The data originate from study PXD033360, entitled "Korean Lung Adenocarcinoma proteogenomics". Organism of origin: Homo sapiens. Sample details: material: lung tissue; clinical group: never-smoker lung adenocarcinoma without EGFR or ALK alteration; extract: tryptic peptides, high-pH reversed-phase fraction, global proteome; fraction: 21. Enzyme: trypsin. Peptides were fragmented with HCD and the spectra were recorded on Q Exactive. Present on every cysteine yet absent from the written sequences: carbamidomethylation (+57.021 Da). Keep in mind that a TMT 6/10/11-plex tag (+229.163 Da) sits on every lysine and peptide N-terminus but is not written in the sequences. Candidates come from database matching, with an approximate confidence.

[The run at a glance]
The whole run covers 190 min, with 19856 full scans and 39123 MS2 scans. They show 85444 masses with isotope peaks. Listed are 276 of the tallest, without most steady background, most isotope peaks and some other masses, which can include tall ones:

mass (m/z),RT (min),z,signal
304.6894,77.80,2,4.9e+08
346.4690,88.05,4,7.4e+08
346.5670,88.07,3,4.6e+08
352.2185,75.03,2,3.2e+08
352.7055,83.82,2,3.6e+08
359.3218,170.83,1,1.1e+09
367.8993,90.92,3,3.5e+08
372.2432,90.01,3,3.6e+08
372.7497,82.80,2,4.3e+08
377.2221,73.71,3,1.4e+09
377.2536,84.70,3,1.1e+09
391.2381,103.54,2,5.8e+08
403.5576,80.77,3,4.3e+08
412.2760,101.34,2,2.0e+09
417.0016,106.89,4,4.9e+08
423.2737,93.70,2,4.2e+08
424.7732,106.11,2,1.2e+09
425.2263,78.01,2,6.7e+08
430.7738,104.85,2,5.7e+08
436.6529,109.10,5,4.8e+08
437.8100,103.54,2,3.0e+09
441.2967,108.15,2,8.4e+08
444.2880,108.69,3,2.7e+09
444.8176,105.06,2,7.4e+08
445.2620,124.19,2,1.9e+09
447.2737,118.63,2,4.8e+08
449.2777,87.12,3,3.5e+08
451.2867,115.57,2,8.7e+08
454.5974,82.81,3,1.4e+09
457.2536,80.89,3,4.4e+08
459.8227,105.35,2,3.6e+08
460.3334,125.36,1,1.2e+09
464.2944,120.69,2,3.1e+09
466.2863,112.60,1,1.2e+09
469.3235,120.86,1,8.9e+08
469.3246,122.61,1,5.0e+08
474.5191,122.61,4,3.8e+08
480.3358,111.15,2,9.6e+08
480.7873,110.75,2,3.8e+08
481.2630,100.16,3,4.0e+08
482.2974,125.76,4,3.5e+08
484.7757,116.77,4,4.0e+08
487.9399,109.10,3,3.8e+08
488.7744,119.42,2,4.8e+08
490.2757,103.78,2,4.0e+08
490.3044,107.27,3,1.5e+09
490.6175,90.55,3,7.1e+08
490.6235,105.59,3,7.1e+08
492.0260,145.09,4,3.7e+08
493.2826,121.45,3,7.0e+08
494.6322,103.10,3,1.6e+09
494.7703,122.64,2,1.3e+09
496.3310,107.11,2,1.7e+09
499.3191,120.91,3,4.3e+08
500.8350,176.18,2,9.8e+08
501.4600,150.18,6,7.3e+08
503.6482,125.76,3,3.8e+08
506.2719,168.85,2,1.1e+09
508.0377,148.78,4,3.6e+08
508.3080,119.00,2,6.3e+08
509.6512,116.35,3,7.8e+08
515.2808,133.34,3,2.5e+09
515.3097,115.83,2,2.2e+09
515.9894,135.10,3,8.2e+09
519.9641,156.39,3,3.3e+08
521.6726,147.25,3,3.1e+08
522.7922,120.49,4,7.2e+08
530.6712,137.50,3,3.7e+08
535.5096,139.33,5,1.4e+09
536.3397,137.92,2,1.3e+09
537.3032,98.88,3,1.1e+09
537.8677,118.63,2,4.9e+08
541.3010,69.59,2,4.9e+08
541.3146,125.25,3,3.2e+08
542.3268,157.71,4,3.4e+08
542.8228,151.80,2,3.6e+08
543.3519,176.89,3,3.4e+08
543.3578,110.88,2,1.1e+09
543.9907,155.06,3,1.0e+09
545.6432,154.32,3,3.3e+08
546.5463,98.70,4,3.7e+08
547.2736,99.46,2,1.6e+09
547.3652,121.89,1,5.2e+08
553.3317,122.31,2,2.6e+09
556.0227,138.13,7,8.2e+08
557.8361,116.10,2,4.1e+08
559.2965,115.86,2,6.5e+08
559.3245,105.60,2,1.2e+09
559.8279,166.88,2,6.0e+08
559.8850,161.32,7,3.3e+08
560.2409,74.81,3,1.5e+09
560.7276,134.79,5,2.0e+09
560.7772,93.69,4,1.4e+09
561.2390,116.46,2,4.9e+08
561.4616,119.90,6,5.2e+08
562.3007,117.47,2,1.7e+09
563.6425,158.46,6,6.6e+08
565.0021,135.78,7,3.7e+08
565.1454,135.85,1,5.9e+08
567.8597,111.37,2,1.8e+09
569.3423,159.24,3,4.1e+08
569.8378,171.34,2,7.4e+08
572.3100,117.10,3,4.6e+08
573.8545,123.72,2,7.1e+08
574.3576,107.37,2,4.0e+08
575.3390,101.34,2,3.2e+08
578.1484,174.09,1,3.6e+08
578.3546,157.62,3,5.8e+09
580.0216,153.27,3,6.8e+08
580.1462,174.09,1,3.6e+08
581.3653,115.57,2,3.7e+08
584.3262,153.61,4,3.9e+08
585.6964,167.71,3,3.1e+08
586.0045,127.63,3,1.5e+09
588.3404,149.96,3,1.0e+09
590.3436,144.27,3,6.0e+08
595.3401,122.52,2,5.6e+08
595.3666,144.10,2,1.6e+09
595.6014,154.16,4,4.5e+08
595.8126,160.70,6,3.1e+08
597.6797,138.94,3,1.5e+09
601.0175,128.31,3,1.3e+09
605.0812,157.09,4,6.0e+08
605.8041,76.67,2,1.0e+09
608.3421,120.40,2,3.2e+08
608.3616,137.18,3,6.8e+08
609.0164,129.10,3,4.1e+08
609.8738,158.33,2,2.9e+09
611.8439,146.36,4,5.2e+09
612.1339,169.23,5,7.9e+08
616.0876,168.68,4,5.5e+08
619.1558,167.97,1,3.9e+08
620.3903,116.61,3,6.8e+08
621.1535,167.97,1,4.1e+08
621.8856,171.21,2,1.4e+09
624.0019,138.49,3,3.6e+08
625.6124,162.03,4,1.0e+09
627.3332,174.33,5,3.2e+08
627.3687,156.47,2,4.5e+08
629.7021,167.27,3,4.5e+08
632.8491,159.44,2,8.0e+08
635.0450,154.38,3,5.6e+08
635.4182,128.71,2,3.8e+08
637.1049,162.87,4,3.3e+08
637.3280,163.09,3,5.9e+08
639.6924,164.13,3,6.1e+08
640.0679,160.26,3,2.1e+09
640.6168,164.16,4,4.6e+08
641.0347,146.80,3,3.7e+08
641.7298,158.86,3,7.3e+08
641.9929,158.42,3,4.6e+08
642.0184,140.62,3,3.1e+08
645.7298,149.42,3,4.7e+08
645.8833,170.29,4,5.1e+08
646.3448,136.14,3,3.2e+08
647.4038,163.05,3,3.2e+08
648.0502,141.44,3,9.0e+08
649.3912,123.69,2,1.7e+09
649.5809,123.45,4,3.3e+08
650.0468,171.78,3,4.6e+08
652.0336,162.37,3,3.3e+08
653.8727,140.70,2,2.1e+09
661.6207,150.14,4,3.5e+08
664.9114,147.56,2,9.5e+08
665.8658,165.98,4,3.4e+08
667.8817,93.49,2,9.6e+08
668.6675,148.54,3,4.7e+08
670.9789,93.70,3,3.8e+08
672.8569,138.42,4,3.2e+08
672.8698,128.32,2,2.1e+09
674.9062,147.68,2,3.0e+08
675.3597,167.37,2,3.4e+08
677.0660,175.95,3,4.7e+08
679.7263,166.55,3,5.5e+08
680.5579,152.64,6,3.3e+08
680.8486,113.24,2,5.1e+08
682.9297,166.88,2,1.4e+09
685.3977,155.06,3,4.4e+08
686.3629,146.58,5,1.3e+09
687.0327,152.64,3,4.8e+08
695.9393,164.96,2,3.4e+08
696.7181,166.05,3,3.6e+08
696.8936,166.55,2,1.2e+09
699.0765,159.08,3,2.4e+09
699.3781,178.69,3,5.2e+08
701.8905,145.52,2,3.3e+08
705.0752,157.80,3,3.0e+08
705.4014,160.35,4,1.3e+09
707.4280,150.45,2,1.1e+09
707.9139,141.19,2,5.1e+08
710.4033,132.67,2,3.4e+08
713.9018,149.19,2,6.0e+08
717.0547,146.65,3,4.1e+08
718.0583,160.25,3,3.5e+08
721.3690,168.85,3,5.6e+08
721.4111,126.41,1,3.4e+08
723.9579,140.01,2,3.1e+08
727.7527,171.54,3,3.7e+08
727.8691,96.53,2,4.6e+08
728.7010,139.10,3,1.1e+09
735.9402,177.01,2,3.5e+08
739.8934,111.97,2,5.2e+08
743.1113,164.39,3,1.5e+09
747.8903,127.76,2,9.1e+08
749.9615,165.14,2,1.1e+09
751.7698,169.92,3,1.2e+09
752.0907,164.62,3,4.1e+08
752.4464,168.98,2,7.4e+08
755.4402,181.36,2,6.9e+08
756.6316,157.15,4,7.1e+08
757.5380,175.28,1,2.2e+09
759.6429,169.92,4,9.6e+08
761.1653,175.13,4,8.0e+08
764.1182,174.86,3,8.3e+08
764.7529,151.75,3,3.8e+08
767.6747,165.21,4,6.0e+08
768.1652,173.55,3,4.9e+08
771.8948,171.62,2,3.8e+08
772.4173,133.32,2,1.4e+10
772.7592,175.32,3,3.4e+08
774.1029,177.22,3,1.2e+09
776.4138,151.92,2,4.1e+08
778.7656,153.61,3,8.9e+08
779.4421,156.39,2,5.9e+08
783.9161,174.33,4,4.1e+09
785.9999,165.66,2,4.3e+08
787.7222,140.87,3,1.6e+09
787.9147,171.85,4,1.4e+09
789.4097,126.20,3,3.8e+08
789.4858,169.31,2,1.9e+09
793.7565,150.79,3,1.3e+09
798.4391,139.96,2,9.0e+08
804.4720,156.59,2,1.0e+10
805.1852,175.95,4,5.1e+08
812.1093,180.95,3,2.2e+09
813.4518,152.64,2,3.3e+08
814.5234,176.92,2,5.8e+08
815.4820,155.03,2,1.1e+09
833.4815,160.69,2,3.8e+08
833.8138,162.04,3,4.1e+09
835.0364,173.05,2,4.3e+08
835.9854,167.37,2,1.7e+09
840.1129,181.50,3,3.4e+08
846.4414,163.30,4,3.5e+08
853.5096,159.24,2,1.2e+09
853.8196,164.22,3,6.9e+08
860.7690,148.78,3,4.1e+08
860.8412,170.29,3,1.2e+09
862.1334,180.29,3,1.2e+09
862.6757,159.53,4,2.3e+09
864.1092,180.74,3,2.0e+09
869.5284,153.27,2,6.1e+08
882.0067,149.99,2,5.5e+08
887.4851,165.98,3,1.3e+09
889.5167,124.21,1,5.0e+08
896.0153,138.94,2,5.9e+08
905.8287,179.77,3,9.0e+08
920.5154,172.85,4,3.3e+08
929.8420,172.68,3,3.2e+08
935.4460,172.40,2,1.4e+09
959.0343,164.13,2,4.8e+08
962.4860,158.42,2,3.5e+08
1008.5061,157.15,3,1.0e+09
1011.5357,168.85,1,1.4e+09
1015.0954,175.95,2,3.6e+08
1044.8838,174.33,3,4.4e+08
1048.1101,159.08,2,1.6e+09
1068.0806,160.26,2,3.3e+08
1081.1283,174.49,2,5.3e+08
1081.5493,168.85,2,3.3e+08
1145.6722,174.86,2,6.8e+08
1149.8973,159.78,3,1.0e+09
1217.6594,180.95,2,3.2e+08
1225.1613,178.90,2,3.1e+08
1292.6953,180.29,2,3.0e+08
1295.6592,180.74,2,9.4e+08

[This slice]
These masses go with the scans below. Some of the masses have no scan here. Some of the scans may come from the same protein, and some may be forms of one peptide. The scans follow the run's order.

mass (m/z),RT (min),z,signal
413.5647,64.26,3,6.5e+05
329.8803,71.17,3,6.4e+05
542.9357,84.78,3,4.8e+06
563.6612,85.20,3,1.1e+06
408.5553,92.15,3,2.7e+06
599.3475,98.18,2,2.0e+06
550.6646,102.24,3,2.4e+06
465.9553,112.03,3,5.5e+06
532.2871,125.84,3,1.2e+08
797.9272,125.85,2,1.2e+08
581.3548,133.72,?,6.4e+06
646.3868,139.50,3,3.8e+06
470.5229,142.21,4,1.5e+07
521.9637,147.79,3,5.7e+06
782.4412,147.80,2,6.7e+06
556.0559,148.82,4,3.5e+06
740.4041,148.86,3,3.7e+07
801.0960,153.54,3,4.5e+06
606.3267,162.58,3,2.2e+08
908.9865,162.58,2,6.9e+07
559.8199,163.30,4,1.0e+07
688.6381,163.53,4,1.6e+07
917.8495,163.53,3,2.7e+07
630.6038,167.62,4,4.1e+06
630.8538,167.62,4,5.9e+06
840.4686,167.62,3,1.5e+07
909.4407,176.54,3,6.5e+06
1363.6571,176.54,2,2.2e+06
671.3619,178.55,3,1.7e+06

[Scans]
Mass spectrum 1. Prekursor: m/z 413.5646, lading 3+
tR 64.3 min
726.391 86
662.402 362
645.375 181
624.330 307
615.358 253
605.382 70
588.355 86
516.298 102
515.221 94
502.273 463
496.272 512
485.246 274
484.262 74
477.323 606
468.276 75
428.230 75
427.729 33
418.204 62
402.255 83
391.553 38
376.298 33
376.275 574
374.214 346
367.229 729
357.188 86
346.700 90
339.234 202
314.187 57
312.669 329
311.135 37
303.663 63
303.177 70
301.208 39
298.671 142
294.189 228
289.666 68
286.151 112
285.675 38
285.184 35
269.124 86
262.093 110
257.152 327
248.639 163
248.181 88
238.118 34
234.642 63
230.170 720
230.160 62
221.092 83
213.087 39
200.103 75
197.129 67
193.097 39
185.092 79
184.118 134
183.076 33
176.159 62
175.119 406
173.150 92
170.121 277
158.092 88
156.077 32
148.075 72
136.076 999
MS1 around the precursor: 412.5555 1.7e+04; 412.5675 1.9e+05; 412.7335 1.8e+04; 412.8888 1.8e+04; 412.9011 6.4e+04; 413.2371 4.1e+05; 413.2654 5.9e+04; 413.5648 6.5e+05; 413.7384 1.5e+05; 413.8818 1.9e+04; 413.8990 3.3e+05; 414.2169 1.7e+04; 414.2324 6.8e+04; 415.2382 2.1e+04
First choice: HEQLQAQR - very strong
Labelled peaks: 367.229 is b1 | 230.170 is cleaved tag | 496.272 is b2 | 502.273 is y4 | 175.119 is y1 | 374.214 is y3 | 312.669 is b3++ | 624.330 is b3 | 485.246 is y4-NH3 | 615.358 is y5 | 339.234 is a1 | 248.639 is b2++ | 184.118 is b1++ | 286.151 is y2-NH3 | 158.092 is y1-NH3 | 357.188 is y3-NH3 | 726.391 is y6-NH3 | 200.103 is internal QA | 468.276 is a2 | 484.262 is y4-H2O | 303.177 is y2 | 303.663 is b3-H2O++ | 427.729 is y7-H2O++

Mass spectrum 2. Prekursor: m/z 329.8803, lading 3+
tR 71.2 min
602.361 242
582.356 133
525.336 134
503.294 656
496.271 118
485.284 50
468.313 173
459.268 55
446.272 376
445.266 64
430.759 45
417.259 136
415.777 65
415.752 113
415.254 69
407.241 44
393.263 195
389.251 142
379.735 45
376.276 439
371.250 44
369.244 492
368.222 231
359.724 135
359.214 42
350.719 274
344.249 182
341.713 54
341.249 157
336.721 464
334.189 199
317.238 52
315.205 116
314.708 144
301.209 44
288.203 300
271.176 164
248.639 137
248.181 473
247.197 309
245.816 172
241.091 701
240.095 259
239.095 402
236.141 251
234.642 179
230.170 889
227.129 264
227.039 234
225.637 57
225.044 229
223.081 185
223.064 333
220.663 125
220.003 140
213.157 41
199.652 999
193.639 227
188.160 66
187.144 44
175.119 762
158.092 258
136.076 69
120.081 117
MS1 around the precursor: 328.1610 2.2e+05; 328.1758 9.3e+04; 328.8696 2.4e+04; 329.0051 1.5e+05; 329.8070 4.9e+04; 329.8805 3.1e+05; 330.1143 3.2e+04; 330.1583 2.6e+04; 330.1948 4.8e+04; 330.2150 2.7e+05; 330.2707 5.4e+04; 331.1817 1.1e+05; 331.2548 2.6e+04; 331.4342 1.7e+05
First choice: RVGGTLR - very strong
Labelled peaks: 230.170 is cleaved tag | 175.119 is y1 | 503.294 is y5 | 446.272 is y4 | 288.203 is y2 | 350.719 is b5++ | 158.092 is y1-NH3 | 602.361 is y6 | 193.639 is b1++ | 468.313 is b2-NH3 | 271.176 is y2-NH3 | 389.251 is y3 | 525.336 is b3-NH3 | 582.356 is b4-NH3 | 341.713 is b5-H2O++ | 485.284 is y5-H2O

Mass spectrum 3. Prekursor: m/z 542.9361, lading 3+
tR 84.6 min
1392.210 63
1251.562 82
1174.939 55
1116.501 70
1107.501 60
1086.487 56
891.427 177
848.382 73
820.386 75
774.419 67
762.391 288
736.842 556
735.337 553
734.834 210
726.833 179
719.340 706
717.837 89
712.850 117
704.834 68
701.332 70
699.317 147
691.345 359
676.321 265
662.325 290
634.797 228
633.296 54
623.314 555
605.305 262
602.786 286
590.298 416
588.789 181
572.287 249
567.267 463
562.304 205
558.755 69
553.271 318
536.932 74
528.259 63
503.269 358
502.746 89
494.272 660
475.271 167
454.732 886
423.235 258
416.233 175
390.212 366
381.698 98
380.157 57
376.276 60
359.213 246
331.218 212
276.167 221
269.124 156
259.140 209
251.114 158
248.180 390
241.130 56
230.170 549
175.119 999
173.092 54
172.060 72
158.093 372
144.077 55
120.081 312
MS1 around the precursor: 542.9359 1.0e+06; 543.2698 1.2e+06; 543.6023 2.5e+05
First choice: EGSSEEREAFTR - very strong
Labelled peaks: 175.119 is y1 | 454.732 is y7++ | 719.340 is b5 | 494.272 is y4 | 623.314 is y5 | 230.170 is cleaved tag | 567.267 is b8++ | 590.298 is b4 | 158.093 is y1-NH3 | 390.212 is y6++ | 691.345 is a5 | 503.269 is b3 | 120.081 is imm(F) | 762.391 is y6-NH3 | 602.786 is b9++ | 676.321 is b10++ | 605.305 is y5-H2O | 423.235 is y3 | 572.287 is b4-H2O | 359.213 is b1 | 634.797 is y11++ | 276.167 is y2 | 331.218 is a1 | 259.140 is y2-NH3 | 562.304 is a4 | 891.427 is y7-NH3 | 416.233 is b2 | 475.271 is a3 | 381.698 is y6-NH3++ | 502.746 is b7++ | 717.837 is b11-H2O++ | 1251.562 is y11-NH3 | 820.386 is a6 | 536.932 is p-H2O+++ | 848.382 is b6 | 1116.501 is b8-NH3 | 701.332 is b5-H2O | 558.755 is b8-NH3++ | 1107.501 is y9-NH3

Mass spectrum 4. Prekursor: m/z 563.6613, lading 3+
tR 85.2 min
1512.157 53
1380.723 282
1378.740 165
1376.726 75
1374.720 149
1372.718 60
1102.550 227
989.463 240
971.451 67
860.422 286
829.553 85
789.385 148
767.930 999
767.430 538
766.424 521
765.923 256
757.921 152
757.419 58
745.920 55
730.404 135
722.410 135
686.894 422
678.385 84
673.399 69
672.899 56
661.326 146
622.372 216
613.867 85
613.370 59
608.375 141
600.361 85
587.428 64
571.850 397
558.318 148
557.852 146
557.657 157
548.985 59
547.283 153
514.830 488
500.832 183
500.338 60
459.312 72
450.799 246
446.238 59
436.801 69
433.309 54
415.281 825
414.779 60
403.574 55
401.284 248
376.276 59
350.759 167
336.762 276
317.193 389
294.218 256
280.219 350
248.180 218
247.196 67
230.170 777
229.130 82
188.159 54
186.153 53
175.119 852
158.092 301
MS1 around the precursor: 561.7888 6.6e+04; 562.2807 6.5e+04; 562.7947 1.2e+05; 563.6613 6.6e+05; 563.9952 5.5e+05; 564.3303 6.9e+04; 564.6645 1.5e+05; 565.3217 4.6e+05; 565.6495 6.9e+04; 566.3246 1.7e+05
First choice: KLEAQNTEAAR - very strong
Labelled peaks: 175.119 is y1 | 415.281 is b3++ | 230.170 is cleaved tag | 514.830 is b5++ | 686.894 is b8++ | 571.850 is b6++ | 317.193 is y3 | 158.092 is y1-NH3 | 860.422 is y8 | 294.218 is b1++ | 450.799 is b4++ | 989.463 is y9 | 1102.550 is y10 | 622.372 is b7++ | 350.759 is b2++ | 557.657 is p-H2O+++ | 547.283 is y5 | 789.385 is y7 | 661.326 is y6 | 722.410 is b9++ | 829.553 is b3 | 613.867 is b7-NH3++ | 678.385 is b8-NH3++ | 229.130 is y2-NH3 | 971.451 is y9-H2O | 587.428 is b1 | 613.370 is b7-H2O++ | 446.238 is y4

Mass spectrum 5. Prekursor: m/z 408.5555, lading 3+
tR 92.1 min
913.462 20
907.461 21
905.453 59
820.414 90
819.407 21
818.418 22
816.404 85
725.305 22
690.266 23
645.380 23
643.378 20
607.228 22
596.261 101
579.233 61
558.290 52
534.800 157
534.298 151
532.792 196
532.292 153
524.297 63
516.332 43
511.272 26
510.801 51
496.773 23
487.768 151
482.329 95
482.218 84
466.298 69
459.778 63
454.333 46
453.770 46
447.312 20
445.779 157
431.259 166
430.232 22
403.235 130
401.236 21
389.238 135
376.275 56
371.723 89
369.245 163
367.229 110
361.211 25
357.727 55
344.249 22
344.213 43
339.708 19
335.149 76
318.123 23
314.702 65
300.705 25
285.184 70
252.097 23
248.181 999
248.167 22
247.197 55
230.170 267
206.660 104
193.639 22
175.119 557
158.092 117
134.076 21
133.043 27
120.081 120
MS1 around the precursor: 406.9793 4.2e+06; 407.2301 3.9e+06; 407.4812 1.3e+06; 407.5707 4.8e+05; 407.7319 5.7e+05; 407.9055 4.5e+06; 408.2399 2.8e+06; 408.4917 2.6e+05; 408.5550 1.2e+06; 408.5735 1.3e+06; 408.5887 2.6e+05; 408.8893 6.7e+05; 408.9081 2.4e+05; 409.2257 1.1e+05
First choice: RLENFCR - very strong
Labelled peaks: 175.119 is y1 | 230.170 is cleaved tag | 120.081 is imm(F) | 158.092 is y1-NH3 | 596.261 is y4 | 482.329 is b2-NH3 | 371.723 is b4++ | 482.218 is y3 | 335.149 is y2 | 314.702 is b3++ | 579.233 is y4-NH3 | 133.043 is imm(C(cam)) | 318.123 is y2-NH3 | 725.305 is y5 | 193.639 is b1++

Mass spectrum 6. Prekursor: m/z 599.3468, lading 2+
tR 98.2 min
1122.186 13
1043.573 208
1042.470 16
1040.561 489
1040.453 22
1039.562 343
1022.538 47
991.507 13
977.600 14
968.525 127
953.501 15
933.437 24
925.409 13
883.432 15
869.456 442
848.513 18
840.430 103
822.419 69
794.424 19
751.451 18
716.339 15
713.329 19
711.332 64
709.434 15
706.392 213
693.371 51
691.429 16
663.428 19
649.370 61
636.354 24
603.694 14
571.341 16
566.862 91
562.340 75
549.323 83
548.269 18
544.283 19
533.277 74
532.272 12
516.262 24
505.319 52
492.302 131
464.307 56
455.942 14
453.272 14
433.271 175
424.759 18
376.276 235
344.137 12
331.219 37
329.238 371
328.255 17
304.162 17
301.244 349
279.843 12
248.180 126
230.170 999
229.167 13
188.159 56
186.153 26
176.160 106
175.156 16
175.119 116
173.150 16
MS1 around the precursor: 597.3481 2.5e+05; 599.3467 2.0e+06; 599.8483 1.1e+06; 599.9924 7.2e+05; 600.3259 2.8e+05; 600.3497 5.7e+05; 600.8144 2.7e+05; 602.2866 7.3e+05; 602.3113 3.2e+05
First choice: VYGSGEK - very strong
Labelled peaks: 230.170 is cleaved tag | 869.456 is y6 | 329.238 is b1 | 301.244 is a1 | 376.276 is y1 | 706.392 is y5 | 492.302 is b2 | 549.323 is b3 | 562.340 is y3 | 822.419 is b6 | 649.370 is y4 | 464.307 is a2 | 505.319 is y2 | 693.371 is b5 | 636.354 is b4 | 794.424 is a6

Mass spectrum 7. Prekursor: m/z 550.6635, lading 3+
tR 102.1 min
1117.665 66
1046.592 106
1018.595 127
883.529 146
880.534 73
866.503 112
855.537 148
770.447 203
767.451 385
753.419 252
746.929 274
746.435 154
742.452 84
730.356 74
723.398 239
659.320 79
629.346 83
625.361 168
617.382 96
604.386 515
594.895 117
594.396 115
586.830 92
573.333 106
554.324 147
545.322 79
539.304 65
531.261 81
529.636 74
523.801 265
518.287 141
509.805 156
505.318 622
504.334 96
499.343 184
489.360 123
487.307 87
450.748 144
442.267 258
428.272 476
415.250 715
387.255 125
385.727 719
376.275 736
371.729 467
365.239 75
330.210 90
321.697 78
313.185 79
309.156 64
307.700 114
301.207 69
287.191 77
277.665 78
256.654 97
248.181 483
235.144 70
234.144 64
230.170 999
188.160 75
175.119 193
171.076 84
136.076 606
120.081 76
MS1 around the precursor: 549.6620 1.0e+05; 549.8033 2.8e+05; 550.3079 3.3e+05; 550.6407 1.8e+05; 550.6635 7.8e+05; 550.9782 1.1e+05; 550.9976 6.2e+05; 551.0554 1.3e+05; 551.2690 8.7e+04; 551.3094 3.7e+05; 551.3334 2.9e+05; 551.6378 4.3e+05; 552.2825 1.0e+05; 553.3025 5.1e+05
First choice: RQGAQLYVEK - very strong
Labelled peaks: 230.170 is cleaved tag | 376.275 is y1 | 385.727 is b5++ | 505.318 is y2 | 136.076 is imm(Y) | 604.386 is y3 | 767.451 is y4 | 523.801 is b7++ | 442.267 is b6++ | 753.419 is b5-NH3 | 770.447 is b5 | 625.361 is b4-NH3 | 855.537 is a6 | 554.324 is b3-NH3 | 883.529 is b6 | 1018.595 is a7 | 866.503 is b6-NH3 | 573.333 is b8++ | 1046.592 is b7 | 487.307 is y2-H2O | 742.452 is a5 | 629.346 is b9-NH3++ | 313.185 is b4-NH3++ | 321.697 is b4++ | 277.665 is b3-NH3++ | 880.534 is y5

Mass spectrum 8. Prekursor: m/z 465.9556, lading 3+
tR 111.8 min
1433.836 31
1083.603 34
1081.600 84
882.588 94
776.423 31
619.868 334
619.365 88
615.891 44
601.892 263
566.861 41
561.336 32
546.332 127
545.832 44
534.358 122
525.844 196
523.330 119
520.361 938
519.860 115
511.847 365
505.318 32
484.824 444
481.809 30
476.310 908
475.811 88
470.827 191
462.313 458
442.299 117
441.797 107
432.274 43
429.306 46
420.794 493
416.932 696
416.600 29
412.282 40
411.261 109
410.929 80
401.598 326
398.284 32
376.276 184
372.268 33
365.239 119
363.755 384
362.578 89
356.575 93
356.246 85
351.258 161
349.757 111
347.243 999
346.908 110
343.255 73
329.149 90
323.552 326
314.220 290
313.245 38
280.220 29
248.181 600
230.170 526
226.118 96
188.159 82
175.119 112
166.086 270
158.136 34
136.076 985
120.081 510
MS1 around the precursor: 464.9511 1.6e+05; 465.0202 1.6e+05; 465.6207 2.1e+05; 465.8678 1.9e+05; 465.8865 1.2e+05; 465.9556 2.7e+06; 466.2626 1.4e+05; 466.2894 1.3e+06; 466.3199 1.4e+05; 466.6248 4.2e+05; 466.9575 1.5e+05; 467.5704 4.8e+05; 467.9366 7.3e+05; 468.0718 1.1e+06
First choice: KRPQVYF - strong
Labelled peaks: 136.076 is imm(Y) | 476.310 is b4-NH3++ | 230.170 is cleaved tag | 120.081 is imm(F) | 420.794 is b3++ | 484.824 is b4++ | 363.755 is b2-NH3++ | 166.086 is y1 | 525.844 is b5-NH3++ | 534.358 is b5++ | 329.149 is y2 | 615.891 is b6++ | 412.282 is b3-NH3++ | 372.268 is b2++

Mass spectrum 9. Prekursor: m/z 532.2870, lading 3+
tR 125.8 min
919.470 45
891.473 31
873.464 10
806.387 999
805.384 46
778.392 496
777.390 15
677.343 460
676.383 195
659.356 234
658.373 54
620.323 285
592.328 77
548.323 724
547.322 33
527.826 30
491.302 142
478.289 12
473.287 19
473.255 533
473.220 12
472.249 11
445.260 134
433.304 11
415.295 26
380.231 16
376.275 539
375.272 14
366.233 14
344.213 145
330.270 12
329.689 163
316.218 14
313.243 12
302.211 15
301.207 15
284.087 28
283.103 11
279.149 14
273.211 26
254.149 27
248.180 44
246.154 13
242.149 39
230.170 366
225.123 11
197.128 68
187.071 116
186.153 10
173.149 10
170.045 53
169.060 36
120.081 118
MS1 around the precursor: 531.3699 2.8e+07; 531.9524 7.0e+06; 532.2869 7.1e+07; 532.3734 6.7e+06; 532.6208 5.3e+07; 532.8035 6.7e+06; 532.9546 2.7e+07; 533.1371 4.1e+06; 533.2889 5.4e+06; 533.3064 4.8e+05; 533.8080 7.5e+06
First choice: NEFGEIQGDK - very strong
Labelled peaks: 806.387 is b5 | 548.323 is y3 | 376.275 is y1 | 473.255 is b2 | 778.392 is a5 | 677.343 is b4 | 230.170 is cleaved tag | 620.323 is b3 | 659.356 is y4-NH3 | 676.383 is y4 | 329.689 is y4-H2O++ | 344.213 is b1 | 491.302 is y2 | 445.260 is a2 | 120.081 is imm(F) | 187.071 is internal GE | 592.328 is a3 | 658.373 is y4-H2O | 919.470 is b6 | 242.149 is internal IQ | 169.060 is internal GE-H2O | 891.473 is a6 | 473.287 is y2-H2O | 316.218 is a1 | 246.154 is y2++

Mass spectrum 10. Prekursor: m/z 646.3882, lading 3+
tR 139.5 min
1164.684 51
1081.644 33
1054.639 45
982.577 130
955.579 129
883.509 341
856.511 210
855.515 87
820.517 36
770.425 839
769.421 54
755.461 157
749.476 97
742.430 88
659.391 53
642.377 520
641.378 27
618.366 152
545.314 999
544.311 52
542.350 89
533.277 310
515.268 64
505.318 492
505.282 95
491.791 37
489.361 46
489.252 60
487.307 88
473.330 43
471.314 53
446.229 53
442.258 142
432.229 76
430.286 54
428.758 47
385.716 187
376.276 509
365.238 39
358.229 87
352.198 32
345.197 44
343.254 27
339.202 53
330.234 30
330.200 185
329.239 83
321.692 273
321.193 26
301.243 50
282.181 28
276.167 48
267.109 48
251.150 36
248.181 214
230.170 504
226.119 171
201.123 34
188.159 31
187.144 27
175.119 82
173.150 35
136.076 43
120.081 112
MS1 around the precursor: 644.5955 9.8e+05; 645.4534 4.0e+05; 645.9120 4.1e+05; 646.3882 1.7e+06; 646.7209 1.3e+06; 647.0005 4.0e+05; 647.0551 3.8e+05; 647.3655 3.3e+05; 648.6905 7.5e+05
First choice: VTDPQLVVTLHEK - very strong
Labelled peaks: 545.314 is b3 | 770.425 is b5 | 376.276 is y1 | 230.170 is cleaved tag | 505.318 is y2 | 883.509 is b6 | 321.692 is y3++ | 856.511 is y5 | 226.119 is internal PQ | 755.461 is y4 | 982.577 is b7 | 955.579 is y6 | 487.307 is y2-H2O | 742.430 is a5 | 855.515 is a6 | 329.239 is b1 | 430.286 is b2 | 339.202 is internal PQL | 1164.684 is b9-H2O | 301.243 is a1 | 267.109 is internal HE | 428.758 is y5++ | 1054.639 is y7 | 251.150 is internal LH | 201.123 is internal VT | 1081.644 is b8 | 352.198 is internal TLH

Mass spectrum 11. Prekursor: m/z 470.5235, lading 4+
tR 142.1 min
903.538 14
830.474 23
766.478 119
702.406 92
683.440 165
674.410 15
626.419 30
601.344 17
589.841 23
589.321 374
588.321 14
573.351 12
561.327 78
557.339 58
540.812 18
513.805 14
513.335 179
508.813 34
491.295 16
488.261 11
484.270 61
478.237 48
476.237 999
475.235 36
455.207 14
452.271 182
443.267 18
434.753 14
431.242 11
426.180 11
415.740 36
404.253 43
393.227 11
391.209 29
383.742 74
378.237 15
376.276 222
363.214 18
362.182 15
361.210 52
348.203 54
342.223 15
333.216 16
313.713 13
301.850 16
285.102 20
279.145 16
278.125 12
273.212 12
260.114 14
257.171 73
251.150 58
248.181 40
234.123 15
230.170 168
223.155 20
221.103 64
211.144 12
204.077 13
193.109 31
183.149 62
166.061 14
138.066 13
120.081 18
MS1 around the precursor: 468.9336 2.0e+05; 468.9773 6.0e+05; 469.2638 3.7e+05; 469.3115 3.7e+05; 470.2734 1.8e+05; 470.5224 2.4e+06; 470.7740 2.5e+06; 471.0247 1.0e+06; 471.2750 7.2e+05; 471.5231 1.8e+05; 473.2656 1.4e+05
First choice: MDLLPLHM(+15.99)GLHK - very strong
Labelled peaks: 476.237 is b2 | 589.321 is b3 | 376.276 is y1 | 452.271 is y6-CH4SO++ | 513.335 is y2 | 230.170 is cleaved tag | 683.440 is y4 | 766.478 is y5-CH4SO | 702.406 is b4 | 561.327 is a3 | 383.742 is y5-CH4SO++ | 257.171 is y2++ | 183.149 is internal LP-CO | 484.270 is y6++ | 251.150 is internal LH | 348.203 is internal PLH | 361.210 is b1 | 415.740 is y5++ | 508.813 is y7-CH4SO++ | 626.419 is y3 | 830.474 is y5 | 223.155 is internal LH-CO | 285.102 is internal HM(+15.99) | 540.812 is y7++ | 333.216 is a1 | 674.410 is a4 | 342.223 is y4++ | 455.207 is internal LHM(+15.99)G | 903.538 is y6-CH4SO | 313.713 is y3++ | 211.144 is internal LP | 393.227 is y8+++

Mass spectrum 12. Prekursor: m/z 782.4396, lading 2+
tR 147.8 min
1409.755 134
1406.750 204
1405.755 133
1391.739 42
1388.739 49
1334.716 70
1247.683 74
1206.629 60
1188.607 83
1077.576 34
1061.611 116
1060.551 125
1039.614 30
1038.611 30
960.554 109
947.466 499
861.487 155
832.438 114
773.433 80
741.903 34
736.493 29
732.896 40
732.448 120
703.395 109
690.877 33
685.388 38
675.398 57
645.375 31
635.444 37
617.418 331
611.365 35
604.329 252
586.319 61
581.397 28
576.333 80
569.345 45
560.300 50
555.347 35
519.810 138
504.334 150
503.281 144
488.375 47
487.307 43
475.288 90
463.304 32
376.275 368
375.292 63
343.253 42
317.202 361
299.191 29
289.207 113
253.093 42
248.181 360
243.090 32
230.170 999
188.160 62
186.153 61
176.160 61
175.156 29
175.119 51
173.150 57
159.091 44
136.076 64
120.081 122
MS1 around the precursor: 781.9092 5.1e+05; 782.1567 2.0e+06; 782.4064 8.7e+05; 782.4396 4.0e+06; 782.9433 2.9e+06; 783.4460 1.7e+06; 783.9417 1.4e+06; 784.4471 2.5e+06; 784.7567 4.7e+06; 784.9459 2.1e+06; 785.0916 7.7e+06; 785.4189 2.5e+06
First choice: SWTVEDLQK - very strong
Labelled peaks: 230.170 is cleaved tag | 947.466 is b6 | 376.275 is y1 | 317.202 is b1 | 617.418 is y3 | 604.329 is b3 | 861.487 is y5 | 504.334 is y2 | 503.281 is b2 | 1060.551 is b7 | 732.448 is y4 | 1061.611 is y7 | 832.438 is b5 | 289.207 is a1 | 960.554 is y6 | 703.395 is b4 | 475.288 is a2 | 1188.607 is b8 | 773.433 is p-H2O++ | 576.333 is a3 | 1247.683 is y8 | 586.319 is b3-H2O | 675.398 is a4 | 159.091 is imm(W) | 487.307 is y2-NH3 | 685.388 is b4-H2O

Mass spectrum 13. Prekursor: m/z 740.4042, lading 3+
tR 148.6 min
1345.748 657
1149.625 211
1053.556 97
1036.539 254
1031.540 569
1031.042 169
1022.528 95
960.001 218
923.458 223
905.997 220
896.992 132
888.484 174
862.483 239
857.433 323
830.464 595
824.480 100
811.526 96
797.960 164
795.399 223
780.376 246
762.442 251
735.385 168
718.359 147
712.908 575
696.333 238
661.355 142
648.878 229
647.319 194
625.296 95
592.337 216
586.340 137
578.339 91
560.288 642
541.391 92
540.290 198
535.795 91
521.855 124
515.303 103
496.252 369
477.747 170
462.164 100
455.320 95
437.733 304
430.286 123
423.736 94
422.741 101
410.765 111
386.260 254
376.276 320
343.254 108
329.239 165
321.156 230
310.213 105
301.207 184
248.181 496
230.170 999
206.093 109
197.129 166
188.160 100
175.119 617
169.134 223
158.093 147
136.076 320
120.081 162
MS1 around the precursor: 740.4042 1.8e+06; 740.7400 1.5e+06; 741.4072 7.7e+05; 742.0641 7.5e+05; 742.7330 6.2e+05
First choice: ASGDSARPVLLQVAESAYR - very strong
Labelled peaks: 230.170 is cleaved tag | 1345.748 is y12 | 560.288 is b4 | 175.119 is y1 | 830.464 is y15++ | 712.908 is b12++ | 496.252 is y4 | 857.433 is b7-NH3 | 136.076 is imm(Y) | 437.733 is b7++ | 1036.539 is y9 | 762.442 is b13++ | 862.483 is b15++ | 696.333 is y6 | 321.156 is y2-NH3 | 648.878 is b11++ | 923.458 is y8 | 169.134 is internal PV-CO | 795.399 is y7 | 905.997 is b16++ | 960.001 is y18++ | 592.337 is b10++ | 1149.625 is y10 | 647.319 is b5 | 301.207 is b1 | 477.747 is b8-NH3++ | 197.129 is internal PV | 797.960 is b14++ | 718.359 is b6 | 158.093 is y1-NH3 | 896.992 is b16-H2O++ | 310.213 is internal PVL | 1053.556 is b9-NH3 | 625.296 is y5 | 535.795 is b9++

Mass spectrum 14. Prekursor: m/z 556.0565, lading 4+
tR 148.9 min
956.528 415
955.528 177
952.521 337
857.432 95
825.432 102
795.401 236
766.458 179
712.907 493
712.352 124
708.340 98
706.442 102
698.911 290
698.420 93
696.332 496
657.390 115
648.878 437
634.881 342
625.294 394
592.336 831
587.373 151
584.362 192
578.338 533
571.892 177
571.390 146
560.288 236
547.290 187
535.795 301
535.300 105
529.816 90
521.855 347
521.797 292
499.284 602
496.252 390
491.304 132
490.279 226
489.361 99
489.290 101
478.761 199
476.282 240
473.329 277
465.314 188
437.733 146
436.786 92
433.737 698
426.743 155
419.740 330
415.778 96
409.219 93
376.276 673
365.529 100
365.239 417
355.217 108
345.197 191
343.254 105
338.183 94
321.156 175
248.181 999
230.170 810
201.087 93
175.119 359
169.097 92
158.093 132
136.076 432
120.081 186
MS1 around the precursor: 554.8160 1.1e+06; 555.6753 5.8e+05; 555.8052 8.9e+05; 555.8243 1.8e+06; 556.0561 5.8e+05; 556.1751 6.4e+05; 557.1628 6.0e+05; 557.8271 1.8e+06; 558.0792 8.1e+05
First choice: ASGDSARPVLLQVAESAYR at M+2 - very strong
Labelled peaks: 592.336 is b10++ | 230.170 is cleaved tag | 696.332 is y6 | 712.907 is b12++ | 648.878 is b11++ | 136.076 is imm(Y) | 625.294 is y5 | 496.252 is y4 | 175.119 is y1 | 535.795 is b9++ | 795.401 is y7 | 560.288 is b4 | 321.156 is y2-NH3 | 437.733 is b7++ | 158.093 is y1-NH3 | 857.432 is b7-NH3 | 338.183 is y2 | 409.219 is y3

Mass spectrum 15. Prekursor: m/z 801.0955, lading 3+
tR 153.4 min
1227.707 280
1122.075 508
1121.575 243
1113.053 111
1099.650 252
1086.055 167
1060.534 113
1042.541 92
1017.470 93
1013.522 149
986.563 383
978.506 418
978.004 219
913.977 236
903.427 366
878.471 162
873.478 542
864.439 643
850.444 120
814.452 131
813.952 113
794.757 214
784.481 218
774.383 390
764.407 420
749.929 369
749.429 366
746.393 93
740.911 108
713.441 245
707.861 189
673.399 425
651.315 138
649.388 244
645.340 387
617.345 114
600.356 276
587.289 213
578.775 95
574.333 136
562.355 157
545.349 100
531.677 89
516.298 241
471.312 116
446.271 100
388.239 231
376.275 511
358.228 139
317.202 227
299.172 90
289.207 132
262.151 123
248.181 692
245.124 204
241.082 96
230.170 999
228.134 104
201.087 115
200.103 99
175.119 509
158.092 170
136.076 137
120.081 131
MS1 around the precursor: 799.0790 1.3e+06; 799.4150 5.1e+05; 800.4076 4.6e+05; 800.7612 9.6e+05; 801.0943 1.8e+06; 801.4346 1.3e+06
First choice: SAQEEENRQLLAEVQALSR at M+1 - very strong
Labelled peaks: 230.170 is cleaved tag | 864.439 is b13++ | 873.478 is y8 | 175.119 is y1 | 673.399 is y6 | 764.407 is b11++ | 978.506 is b15++ isotope | 774.383 is b5 | 645.340 is b4 | 986.563 is y9 | 749.929 is y13++ isotope | 903.427 is b6 | 749.429 is y13++ | 1227.707 is y11 | 1099.650 is y10 | 516.298 is b3 | 913.977 is b14++ | 388.239 is b2 | 317.202 is b1 | 978.004 is b15++ | 794.757 is p-H2O+++ | 587.289 is b8++ | 245.124 is y2-NH3 | 707.861 is b10++ | 158.092 is y1-NH3 | 878.471 is y15++ | 1013.522 is b16++ | 651.315 is b9++ | 574.333 is y5 | 289.207 is a1 | 814.452 is y14++ isotope | 262.151 is y2 | 201.087 is internal AE | 617.345 is a4 | 813.952 is y14++ | 740.911 is y13-NH3++ | 228.134 is internal VQ | 446.271 is y4 | 200.103 is internal AQ | 578.775 is b8-NH3++ | 1017.470 is b7 | 746.393 is a5 | 1042.541 is y18++ | 299.172 is internal VQA

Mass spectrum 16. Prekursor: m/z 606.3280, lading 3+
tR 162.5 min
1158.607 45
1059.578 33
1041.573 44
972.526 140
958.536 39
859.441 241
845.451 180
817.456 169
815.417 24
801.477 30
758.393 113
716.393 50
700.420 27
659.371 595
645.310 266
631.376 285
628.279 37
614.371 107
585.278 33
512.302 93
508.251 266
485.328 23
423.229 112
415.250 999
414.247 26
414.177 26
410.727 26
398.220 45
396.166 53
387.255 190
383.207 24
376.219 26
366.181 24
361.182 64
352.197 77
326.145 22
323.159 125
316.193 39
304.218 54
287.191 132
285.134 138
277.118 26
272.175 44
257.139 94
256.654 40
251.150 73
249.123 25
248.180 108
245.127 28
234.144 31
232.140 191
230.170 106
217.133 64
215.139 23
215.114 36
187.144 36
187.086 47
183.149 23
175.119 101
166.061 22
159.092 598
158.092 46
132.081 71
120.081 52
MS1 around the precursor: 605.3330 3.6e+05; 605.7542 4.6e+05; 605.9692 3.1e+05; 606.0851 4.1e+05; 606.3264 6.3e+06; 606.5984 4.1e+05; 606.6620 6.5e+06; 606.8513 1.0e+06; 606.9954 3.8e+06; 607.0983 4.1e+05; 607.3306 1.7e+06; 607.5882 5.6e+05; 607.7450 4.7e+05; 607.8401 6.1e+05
First choice: GQPFWLTLHFEGR - very strong
Labelled peaks: 415.250 is b2 | 159.092 is imm(W) | 659.371 is b4 | 631.376 is a4 | 508.251 is y4 | 645.310 is y5 | 859.441 is y7 | 232.140 is y2 | 387.255 is a2 | 845.451 is b5 | 817.456 is a5 | 972.526 is y8 | 285.134 is internal HF | 287.191 is b1 | 323.159 is y5++ | 758.393 is y6 | 230.170 is cleaved tag | 175.119 is y1 | 257.139 is internal HF-CO | 512.302 is b3 | 352.197 is internal TLH | 251.150 is internal LH | 361.182 is y3 | 217.133 is internal PF-CO | 396.166 is internal HFE-H2O | 120.081 is imm(F) | 158.092 is y1-NH3 | 1158.607 is y9 | 398.220 is b2-NH3 | 1041.573 is b7-H2O | 958.536 is b6 | 628.279 is y5-NH3 | 187.144 is internal LT-CO | 215.114 is y2-NH3 | 1059.578 is b7 | 245.127 is internal PF | 277.118 is internal FE | 414.177 is internal HFE | 249.123 is internal FE-CO | 215.139 is internal LT

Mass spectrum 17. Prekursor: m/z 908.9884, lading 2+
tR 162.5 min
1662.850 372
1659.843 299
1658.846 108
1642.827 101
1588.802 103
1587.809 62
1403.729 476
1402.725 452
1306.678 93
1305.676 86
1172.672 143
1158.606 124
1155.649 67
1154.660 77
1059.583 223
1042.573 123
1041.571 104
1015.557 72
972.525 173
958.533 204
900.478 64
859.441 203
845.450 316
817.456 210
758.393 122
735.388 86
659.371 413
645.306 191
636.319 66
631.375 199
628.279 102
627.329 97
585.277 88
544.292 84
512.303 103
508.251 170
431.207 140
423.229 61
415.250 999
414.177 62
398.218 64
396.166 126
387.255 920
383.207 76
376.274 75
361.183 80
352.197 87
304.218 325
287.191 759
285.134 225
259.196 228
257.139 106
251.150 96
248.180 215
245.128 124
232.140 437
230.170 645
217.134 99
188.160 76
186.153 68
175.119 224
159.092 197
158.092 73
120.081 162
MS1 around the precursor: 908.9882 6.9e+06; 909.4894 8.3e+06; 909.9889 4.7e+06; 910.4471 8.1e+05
Same neutral mass as scan 16, at another charge and at about the same time. Shared peaks include scan 16's y2, y3, y4, y5, y6, y7, y8 and y9.
First choice: GQPFWLTLHFEGR - very strong
Labelled peaks: 415.250 is b2 | 387.255 is a2 | 287.191 is b1 | 230.170 is cleaved tag | 1403.729 is y11 isotope | 1402.725 is y11 | 232.140 is y2 | 659.371 is b4 | 845.450 is b5 | 259.196 is a1 | 285.134 is internal HF | 175.119 is y1 | 1059.583 is b7 | 817.456 is a5 | 958.533 is b6 | 859.441 is y7 | 631.375 is a4 | 159.092 is imm(W) | 645.306 is y5 | 972.525 is y8 | 508.251 is y4 | 120.081 is imm(F) | 1172.672 is b8 | 431.207 is internal PFW | 396.166 is internal HFE-H2O | 1158.606 is y9 | 245.128 is internal PF | 1042.573 is b7-H2O isotope | 758.393 is y6 | 257.139 is internal HF-CO | 1041.571 is b7-H2O | 512.303 is b3 | 628.279 is y5-NH3 | 217.134 is internal PF-CO | 251.150 is internal LH | 1306.678 is y10 isotope | 352.197 is internal TLH | 1305.676 is y10 | 544.292 is internal PFWL | 361.183 is y3 | 1154.660 is b8-H2O | 158.092 is y1-NH3 | 1155.649 is b8-NH3 | 398.218 is internal LHF | 900.478 is p-NH3++ | 414.177 is internal HFE

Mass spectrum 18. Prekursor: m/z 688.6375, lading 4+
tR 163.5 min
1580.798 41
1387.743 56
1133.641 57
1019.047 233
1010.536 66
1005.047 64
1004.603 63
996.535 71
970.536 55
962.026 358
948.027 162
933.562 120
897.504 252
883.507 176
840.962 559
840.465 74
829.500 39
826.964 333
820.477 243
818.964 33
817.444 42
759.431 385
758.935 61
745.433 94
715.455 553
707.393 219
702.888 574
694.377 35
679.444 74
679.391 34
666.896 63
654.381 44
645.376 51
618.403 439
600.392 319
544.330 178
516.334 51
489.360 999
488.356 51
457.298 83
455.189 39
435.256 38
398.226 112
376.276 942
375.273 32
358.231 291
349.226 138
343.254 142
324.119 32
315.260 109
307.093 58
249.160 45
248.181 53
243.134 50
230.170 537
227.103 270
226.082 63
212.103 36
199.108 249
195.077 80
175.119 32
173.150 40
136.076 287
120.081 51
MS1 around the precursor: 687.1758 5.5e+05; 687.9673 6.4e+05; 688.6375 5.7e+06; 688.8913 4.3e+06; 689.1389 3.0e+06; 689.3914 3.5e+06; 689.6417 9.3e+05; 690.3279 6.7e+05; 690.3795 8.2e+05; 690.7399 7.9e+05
First choice: INSYLLAERDLYLENPEIK - very strong
Labelled peaks: 489.360 is y2 | 376.276 is y1 | 702.888 is b10++ | 840.962 is b12++ | 715.455 is y4 | 230.170 is cleaved tag | 618.403 is y3 | 759.431 is b11++ | 962.026 is b14++ | 600.392 is y3-H2O | 358.231 is y4++ | 136.076 is imm(Y) | 227.103 is internal PE | 897.504 is b13++ | 199.108 is internal PE-CO | 820.477 is b5 | 1019.047 is b15++ | 707.393 is b4 | 544.330 is b3 | 343.254 is b1 | 349.226 is y4-H2O++ | 933.562 is b6 | 315.260 is a1 | 457.298 is b2 | 1010.536 is b15-NH3++ | 1004.603 is b7 | 1133.641 is b8 | 1387.743 is b10-NH3 | 516.334 is a3 | 645.376 is b9++ | 243.134 is internal LE | 829.500 is y5 | 212.103 is internal NP | 694.377 is b10-NH3++

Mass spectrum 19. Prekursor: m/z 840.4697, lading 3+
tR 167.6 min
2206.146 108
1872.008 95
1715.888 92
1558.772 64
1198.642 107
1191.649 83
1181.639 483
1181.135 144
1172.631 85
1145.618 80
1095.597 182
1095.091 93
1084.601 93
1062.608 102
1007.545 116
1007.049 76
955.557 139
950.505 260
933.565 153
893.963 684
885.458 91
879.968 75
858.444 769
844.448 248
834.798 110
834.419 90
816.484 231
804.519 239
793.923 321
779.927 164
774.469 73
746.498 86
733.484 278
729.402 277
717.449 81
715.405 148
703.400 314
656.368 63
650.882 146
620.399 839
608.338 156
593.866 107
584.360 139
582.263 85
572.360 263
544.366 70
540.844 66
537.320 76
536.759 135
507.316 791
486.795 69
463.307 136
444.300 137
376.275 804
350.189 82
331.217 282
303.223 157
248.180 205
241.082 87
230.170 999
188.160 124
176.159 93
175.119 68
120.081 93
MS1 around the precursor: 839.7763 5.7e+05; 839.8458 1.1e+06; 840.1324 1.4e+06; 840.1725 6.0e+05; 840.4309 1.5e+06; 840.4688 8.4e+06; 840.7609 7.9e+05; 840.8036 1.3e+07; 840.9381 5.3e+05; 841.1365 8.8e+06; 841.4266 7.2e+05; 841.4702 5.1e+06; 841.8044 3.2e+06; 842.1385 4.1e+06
First choice: TLQMLRENLEEEAIIMK - very strong
Labelled peaks: 230.170 is cleaved tag | 620.399 is y3 | 376.275 is y1 | 507.316 is y2 | 858.444 is b12++ | 893.963 is b13++ | 793.923 is b11++ | 703.400 is b4 | 331.217 is b1 | 733.484 is y4 | 729.402 is b10++ | 572.360 is b3 | 950.505 is b14++ | 804.519 is y5 | 816.484 is b5 | 1095.597 is y16++ isotope | 303.223 is a1 | 608.338 is b8++ | 933.565 is y6 | 955.557 is b6-NH3 | 444.300 is b2 | 1007.545 is b15++ isotope | 834.798 is p-NH3+++ | 1198.642 is b8-NH3 | 1062.608 is y7 | 1084.601 is b7-NH3 | 1095.091 is y16++ | 1715.888 is b12 | 885.458 is b13-NH3++ | 1191.649 is y8 | 1007.049 is b15++ | 544.366 is a3 | 486.795 is b6++ | 656.368 is b9-NH3++

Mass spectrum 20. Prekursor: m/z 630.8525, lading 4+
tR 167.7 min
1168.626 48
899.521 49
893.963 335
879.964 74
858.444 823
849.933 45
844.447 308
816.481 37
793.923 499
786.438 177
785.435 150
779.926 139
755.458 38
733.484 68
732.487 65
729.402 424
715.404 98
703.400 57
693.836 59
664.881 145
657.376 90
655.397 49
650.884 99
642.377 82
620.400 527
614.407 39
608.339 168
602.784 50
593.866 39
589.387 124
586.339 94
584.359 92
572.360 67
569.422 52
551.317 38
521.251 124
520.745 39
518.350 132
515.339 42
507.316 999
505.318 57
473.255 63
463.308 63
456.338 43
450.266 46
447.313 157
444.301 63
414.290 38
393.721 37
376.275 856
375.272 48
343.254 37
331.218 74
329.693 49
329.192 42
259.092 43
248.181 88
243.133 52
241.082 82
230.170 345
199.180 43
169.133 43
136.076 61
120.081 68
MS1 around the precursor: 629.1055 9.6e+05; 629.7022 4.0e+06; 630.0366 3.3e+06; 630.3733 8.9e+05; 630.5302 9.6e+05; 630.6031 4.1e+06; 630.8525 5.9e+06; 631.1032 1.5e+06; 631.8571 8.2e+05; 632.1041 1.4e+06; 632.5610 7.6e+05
First choice: TLQMLRENLEEEAIIMK at M+1 - very strong
Labelled peaks: 507.316 is y2 | 376.275 is y1 | 858.444 is b12++ | 620.400 is y3 | 793.923 is b11++ | 729.402 is b10++ | 230.170 is cleaved tag | 893.963 is b13++ | 608.339 is b8++ | 664.881 is b9++ | 241.082 is internal EE-H2O | 331.218 is b1 | 733.484 is y4 | 572.360 is b3 | 444.301 is b2 | 703.400 is b4 | 243.133 is internal LE | 849.933 is b12-NH3++ | 259.092 is internal EE | 551.317 is b7++ | 816.481 is b5

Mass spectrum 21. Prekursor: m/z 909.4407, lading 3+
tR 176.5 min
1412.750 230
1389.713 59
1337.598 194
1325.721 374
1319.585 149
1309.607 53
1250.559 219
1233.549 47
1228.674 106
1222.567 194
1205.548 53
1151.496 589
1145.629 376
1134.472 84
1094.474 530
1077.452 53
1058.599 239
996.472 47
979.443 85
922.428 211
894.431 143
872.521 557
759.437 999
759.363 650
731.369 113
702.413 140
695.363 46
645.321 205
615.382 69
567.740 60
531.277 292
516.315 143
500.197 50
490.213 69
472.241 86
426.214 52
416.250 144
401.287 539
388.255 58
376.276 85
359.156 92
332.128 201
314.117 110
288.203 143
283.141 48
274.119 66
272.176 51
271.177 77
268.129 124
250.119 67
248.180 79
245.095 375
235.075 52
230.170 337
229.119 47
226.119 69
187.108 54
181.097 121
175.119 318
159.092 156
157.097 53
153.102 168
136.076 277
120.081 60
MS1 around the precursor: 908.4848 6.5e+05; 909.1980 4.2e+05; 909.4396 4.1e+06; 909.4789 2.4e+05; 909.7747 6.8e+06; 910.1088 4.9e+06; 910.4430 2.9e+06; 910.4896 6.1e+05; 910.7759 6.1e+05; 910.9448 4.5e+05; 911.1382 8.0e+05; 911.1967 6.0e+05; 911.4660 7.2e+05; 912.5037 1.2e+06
First choice: WDNNYGDGVSPM(+15.99)SWIGSVDILR - very strong
Labelled peaks: 759.437 is y7 | 759.363 is b4 | 1151.496 is b8 | 872.521 is y8 | 401.287 is y3 | 1094.474 is b7 | 1145.629 is y10 | 245.095 is internal PM(+15.99) | 1325.721 is y12-CH4SO | 230.170 is cleaved tag | 175.119 is y1 | 531.277 is b2 | 136.076 is imm(Y) | 1058.599 is y9 | 1412.750 is y13-CH4SO | 1250.559 is b9 | 922.428 is b5 | 645.321 is b3 | 332.128 is internal SPM(+15.99) | 1337.598 is b10 | 1222.567 is a9 | 159.092 is imm(W) | 1319.585 is b10-H2O | 416.250 is b1 | 516.315 is y4 | 894.431 is y17-NH3++ | 288.203 is y2 | 702.413 is y6 | 731.369 is a4 | 314.117 is internal SPM(+15.99)-H2O | 1228.674 is y11-CH4SO | 359.156 is internal DGVS | 979.443 is b6 | 1134.472 is b8-NH3 | 271.177 is y2-NH3 | 615.382 is y5 | 274.119 is internal SW | 1389.713 is y12 | 388.255 is a1 | 187.108 is internal VS | 1077.452 is b7-NH3 | 157.097 is internal GV | 1309.607 is a10 | 235.075 is internal M(+15.99)S | 1233.549 is b9-NH3 | 229.119 is internal DI | 695.363 is y12++

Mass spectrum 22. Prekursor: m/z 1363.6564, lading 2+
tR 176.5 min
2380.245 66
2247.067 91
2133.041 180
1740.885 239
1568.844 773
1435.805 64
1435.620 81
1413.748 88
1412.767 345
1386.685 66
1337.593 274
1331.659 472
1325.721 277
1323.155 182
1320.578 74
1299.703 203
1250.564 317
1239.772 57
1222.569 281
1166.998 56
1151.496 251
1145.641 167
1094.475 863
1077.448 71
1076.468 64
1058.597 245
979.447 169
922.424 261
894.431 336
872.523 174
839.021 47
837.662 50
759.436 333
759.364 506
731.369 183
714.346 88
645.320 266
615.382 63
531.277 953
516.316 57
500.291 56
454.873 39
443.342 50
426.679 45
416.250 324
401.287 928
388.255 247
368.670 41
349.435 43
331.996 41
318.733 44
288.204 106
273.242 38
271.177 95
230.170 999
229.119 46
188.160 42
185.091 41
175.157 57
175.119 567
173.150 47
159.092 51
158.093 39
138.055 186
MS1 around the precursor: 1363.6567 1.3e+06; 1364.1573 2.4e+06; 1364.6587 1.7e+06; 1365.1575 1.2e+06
Same neutral mass as scan 21, at another charge and at about the same time. Shared peaks include that scan's y2, y3, y4, y5, y7, y8, y9 and y10.
First choice: WDNNYGDGVSPM(+15.99)SWIGSVDILR - very strong
Labelled peaks: 230.170 is cleaved tag | 531.277 is b2 | 401.287 is y3 | 1094.475 is b7 | 1568.844 is y15-CH4SO | 175.119 is y1 | 759.364 is b4 | 1331.659 is p-CH4SO++ | 894.431 is y17-NH3++ | 759.436 is y7 | 416.250 is b1 | 1250.564 is b9 | 1222.569 is a9 | 1325.721 is y12-CH4SO | 1337.593 is b10 | 645.320 is b3 | 922.424 is b5 | 1151.496 is b8 | 388.255 is a1 | 1058.597 is y9 | 1740.885 is y17-CH4SO | 731.369 is a4 | 872.523 is y8 | 979.447 is b6 | 1145.641 is y10 | 288.204 is y2 | 271.177 is y2-NH3 | 2247.067 is y21-CH4SO | 1320.578 is b10-NH3 | 1077.448 is b7-NH3 | 1076.468 is b7-H2O | 615.382 is y5 | 516.316 is y4 | 159.092 is imm(W) | 229.119 is internal DI | 185.091 is internal SP | 158.093 is y1-NH3

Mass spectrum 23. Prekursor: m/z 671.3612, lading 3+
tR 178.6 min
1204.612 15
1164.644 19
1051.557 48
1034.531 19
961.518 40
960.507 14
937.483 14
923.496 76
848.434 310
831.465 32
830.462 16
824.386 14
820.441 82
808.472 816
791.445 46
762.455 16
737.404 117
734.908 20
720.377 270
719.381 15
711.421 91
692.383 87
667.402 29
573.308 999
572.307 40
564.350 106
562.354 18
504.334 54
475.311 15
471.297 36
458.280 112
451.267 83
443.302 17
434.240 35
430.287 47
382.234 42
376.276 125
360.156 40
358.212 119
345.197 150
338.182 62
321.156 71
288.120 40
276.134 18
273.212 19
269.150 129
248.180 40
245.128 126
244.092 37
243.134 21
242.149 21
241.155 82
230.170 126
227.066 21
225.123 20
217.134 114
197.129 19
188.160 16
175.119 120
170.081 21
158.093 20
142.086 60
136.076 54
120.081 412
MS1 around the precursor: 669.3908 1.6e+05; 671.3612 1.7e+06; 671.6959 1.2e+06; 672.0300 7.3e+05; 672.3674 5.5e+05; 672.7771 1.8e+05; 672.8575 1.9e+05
First choice: DLDFQLQDPFLLYR - very strong
Labelled peaks: 573.308 is b3 | 808.472 is y6 | 120.081 is imm(F) | 848.434 is b5 | 720.377 is b4 | 345.197 is b1 | 230.170 is cleaved tag | 245.128 is internal PF | 175.119 is y1 | 358.212 is internal PFL | 217.134 is internal PF-CO | 458.280 is b2 | 564.350 is y4 | 711.421 is y5 | 692.383 is a4 | 451.267 is y3 | 820.441 is a5 | 923.496 is y7 | 321.156 is y2-NH3 | 338.182 is y2 | 136.076 is imm(Y) | 1051.557 is y8 | 430.287 is a2 | 791.445 is y6-NH3 | 360.156 is internal DPF | 961.518 is b6 | 244.092 is internal QD | 471.297 is internal PFLL | 434.240 is y3-NH3 | 242.149 is internal QL | 158.093 is y1-NH3 | 1034.531 is y8-NH3 | 1164.644 is y9 | 276.134 is internal FQ | 1204.612 is b8

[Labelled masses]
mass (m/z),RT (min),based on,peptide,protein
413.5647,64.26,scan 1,HEQLQAQR,CCDC88B
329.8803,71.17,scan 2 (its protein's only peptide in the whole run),RVGGTLR,SNX17 (rests on one peptide)
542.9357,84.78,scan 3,EGSSEEREAFTR,TGM2
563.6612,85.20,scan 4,KLEAQNTEAAR,CCDC88B
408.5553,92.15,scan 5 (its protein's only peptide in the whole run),RLENFCR,FARP1 (rests on one peptide)
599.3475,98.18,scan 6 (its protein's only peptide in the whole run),VYGSGEK,TXNIP (rests on one peptide)
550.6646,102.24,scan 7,RQGAQLYVEK,USP24
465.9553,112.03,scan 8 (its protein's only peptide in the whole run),KRPQVYF,REEP3 (rests on one peptide)
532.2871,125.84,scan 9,NEFGEIQGDK,TGM2
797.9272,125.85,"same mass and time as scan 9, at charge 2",NEFGEIQGDK,TGM2
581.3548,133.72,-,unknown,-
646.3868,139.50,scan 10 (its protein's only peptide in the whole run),VTDPQLVVTLHEK,PDGFRB (rests on one peptide)
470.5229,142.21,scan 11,MDLLPLHM(+15.99)GLHK,TGM2
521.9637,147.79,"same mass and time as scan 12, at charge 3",SWTVEDLQK,STK4
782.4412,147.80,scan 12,SWTVEDLQK,STK4
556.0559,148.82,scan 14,ASGDSARPVLLQVAESAYR at M+2,SLC25A13
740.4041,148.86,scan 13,ASGDSARPVLLQVAESAYR,SLC25A13
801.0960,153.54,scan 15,SAQEEENRQLLAEVQALSR at M+1,CCDC88B
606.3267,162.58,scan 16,GQPFWLTLHFEGR,TGM2
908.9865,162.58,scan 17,GQPFWLTLHFEGR,TGM2
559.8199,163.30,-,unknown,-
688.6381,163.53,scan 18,INSYLLAERDLYLENPEIK,TGM2
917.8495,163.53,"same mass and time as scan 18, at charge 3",INSYLLAERDLYLENPEIK,TGM2
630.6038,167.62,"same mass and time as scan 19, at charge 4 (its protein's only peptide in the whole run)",TLQMLRENLEEEAIIMK,NDUFA13 (rests on one peptide)
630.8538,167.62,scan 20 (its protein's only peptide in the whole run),TLQMLRENLEEEAIIMK at M+1,NDUFA13 (rests on one peptide)
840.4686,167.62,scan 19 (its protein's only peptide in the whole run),TLQMLRENLEEEAIIMK,NDUFA13 (rests on one peptide)
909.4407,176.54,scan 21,WDNNYGDGVSPM(+15.99)SWIGSVDILR,TGM2
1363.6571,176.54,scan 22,WDNNYGDGVSPM(+15.99)SWIGSVDILR,TGM2
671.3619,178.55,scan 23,DLDFQLQDPFLLYR,DCP1B

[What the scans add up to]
- Scans 1, 4 and 15: 3 peptides of Coiled-coil domain-containing protein 88B (CCDC88B, A6NC98). These scans cover residues 754-764, 1120-1127 and 1236-1254 of its 1476 residues.
- Scans 3, 9, 11, 16, 17, 18, 21 and 22: 6 peptides of Protein-glutamine gamma-glutamyltransferase 2 (TGM2, P21980). These scans cover residues 36-48, 241-262, 318-327, 447-458, 572-590 and 652-663 of its 687 residues.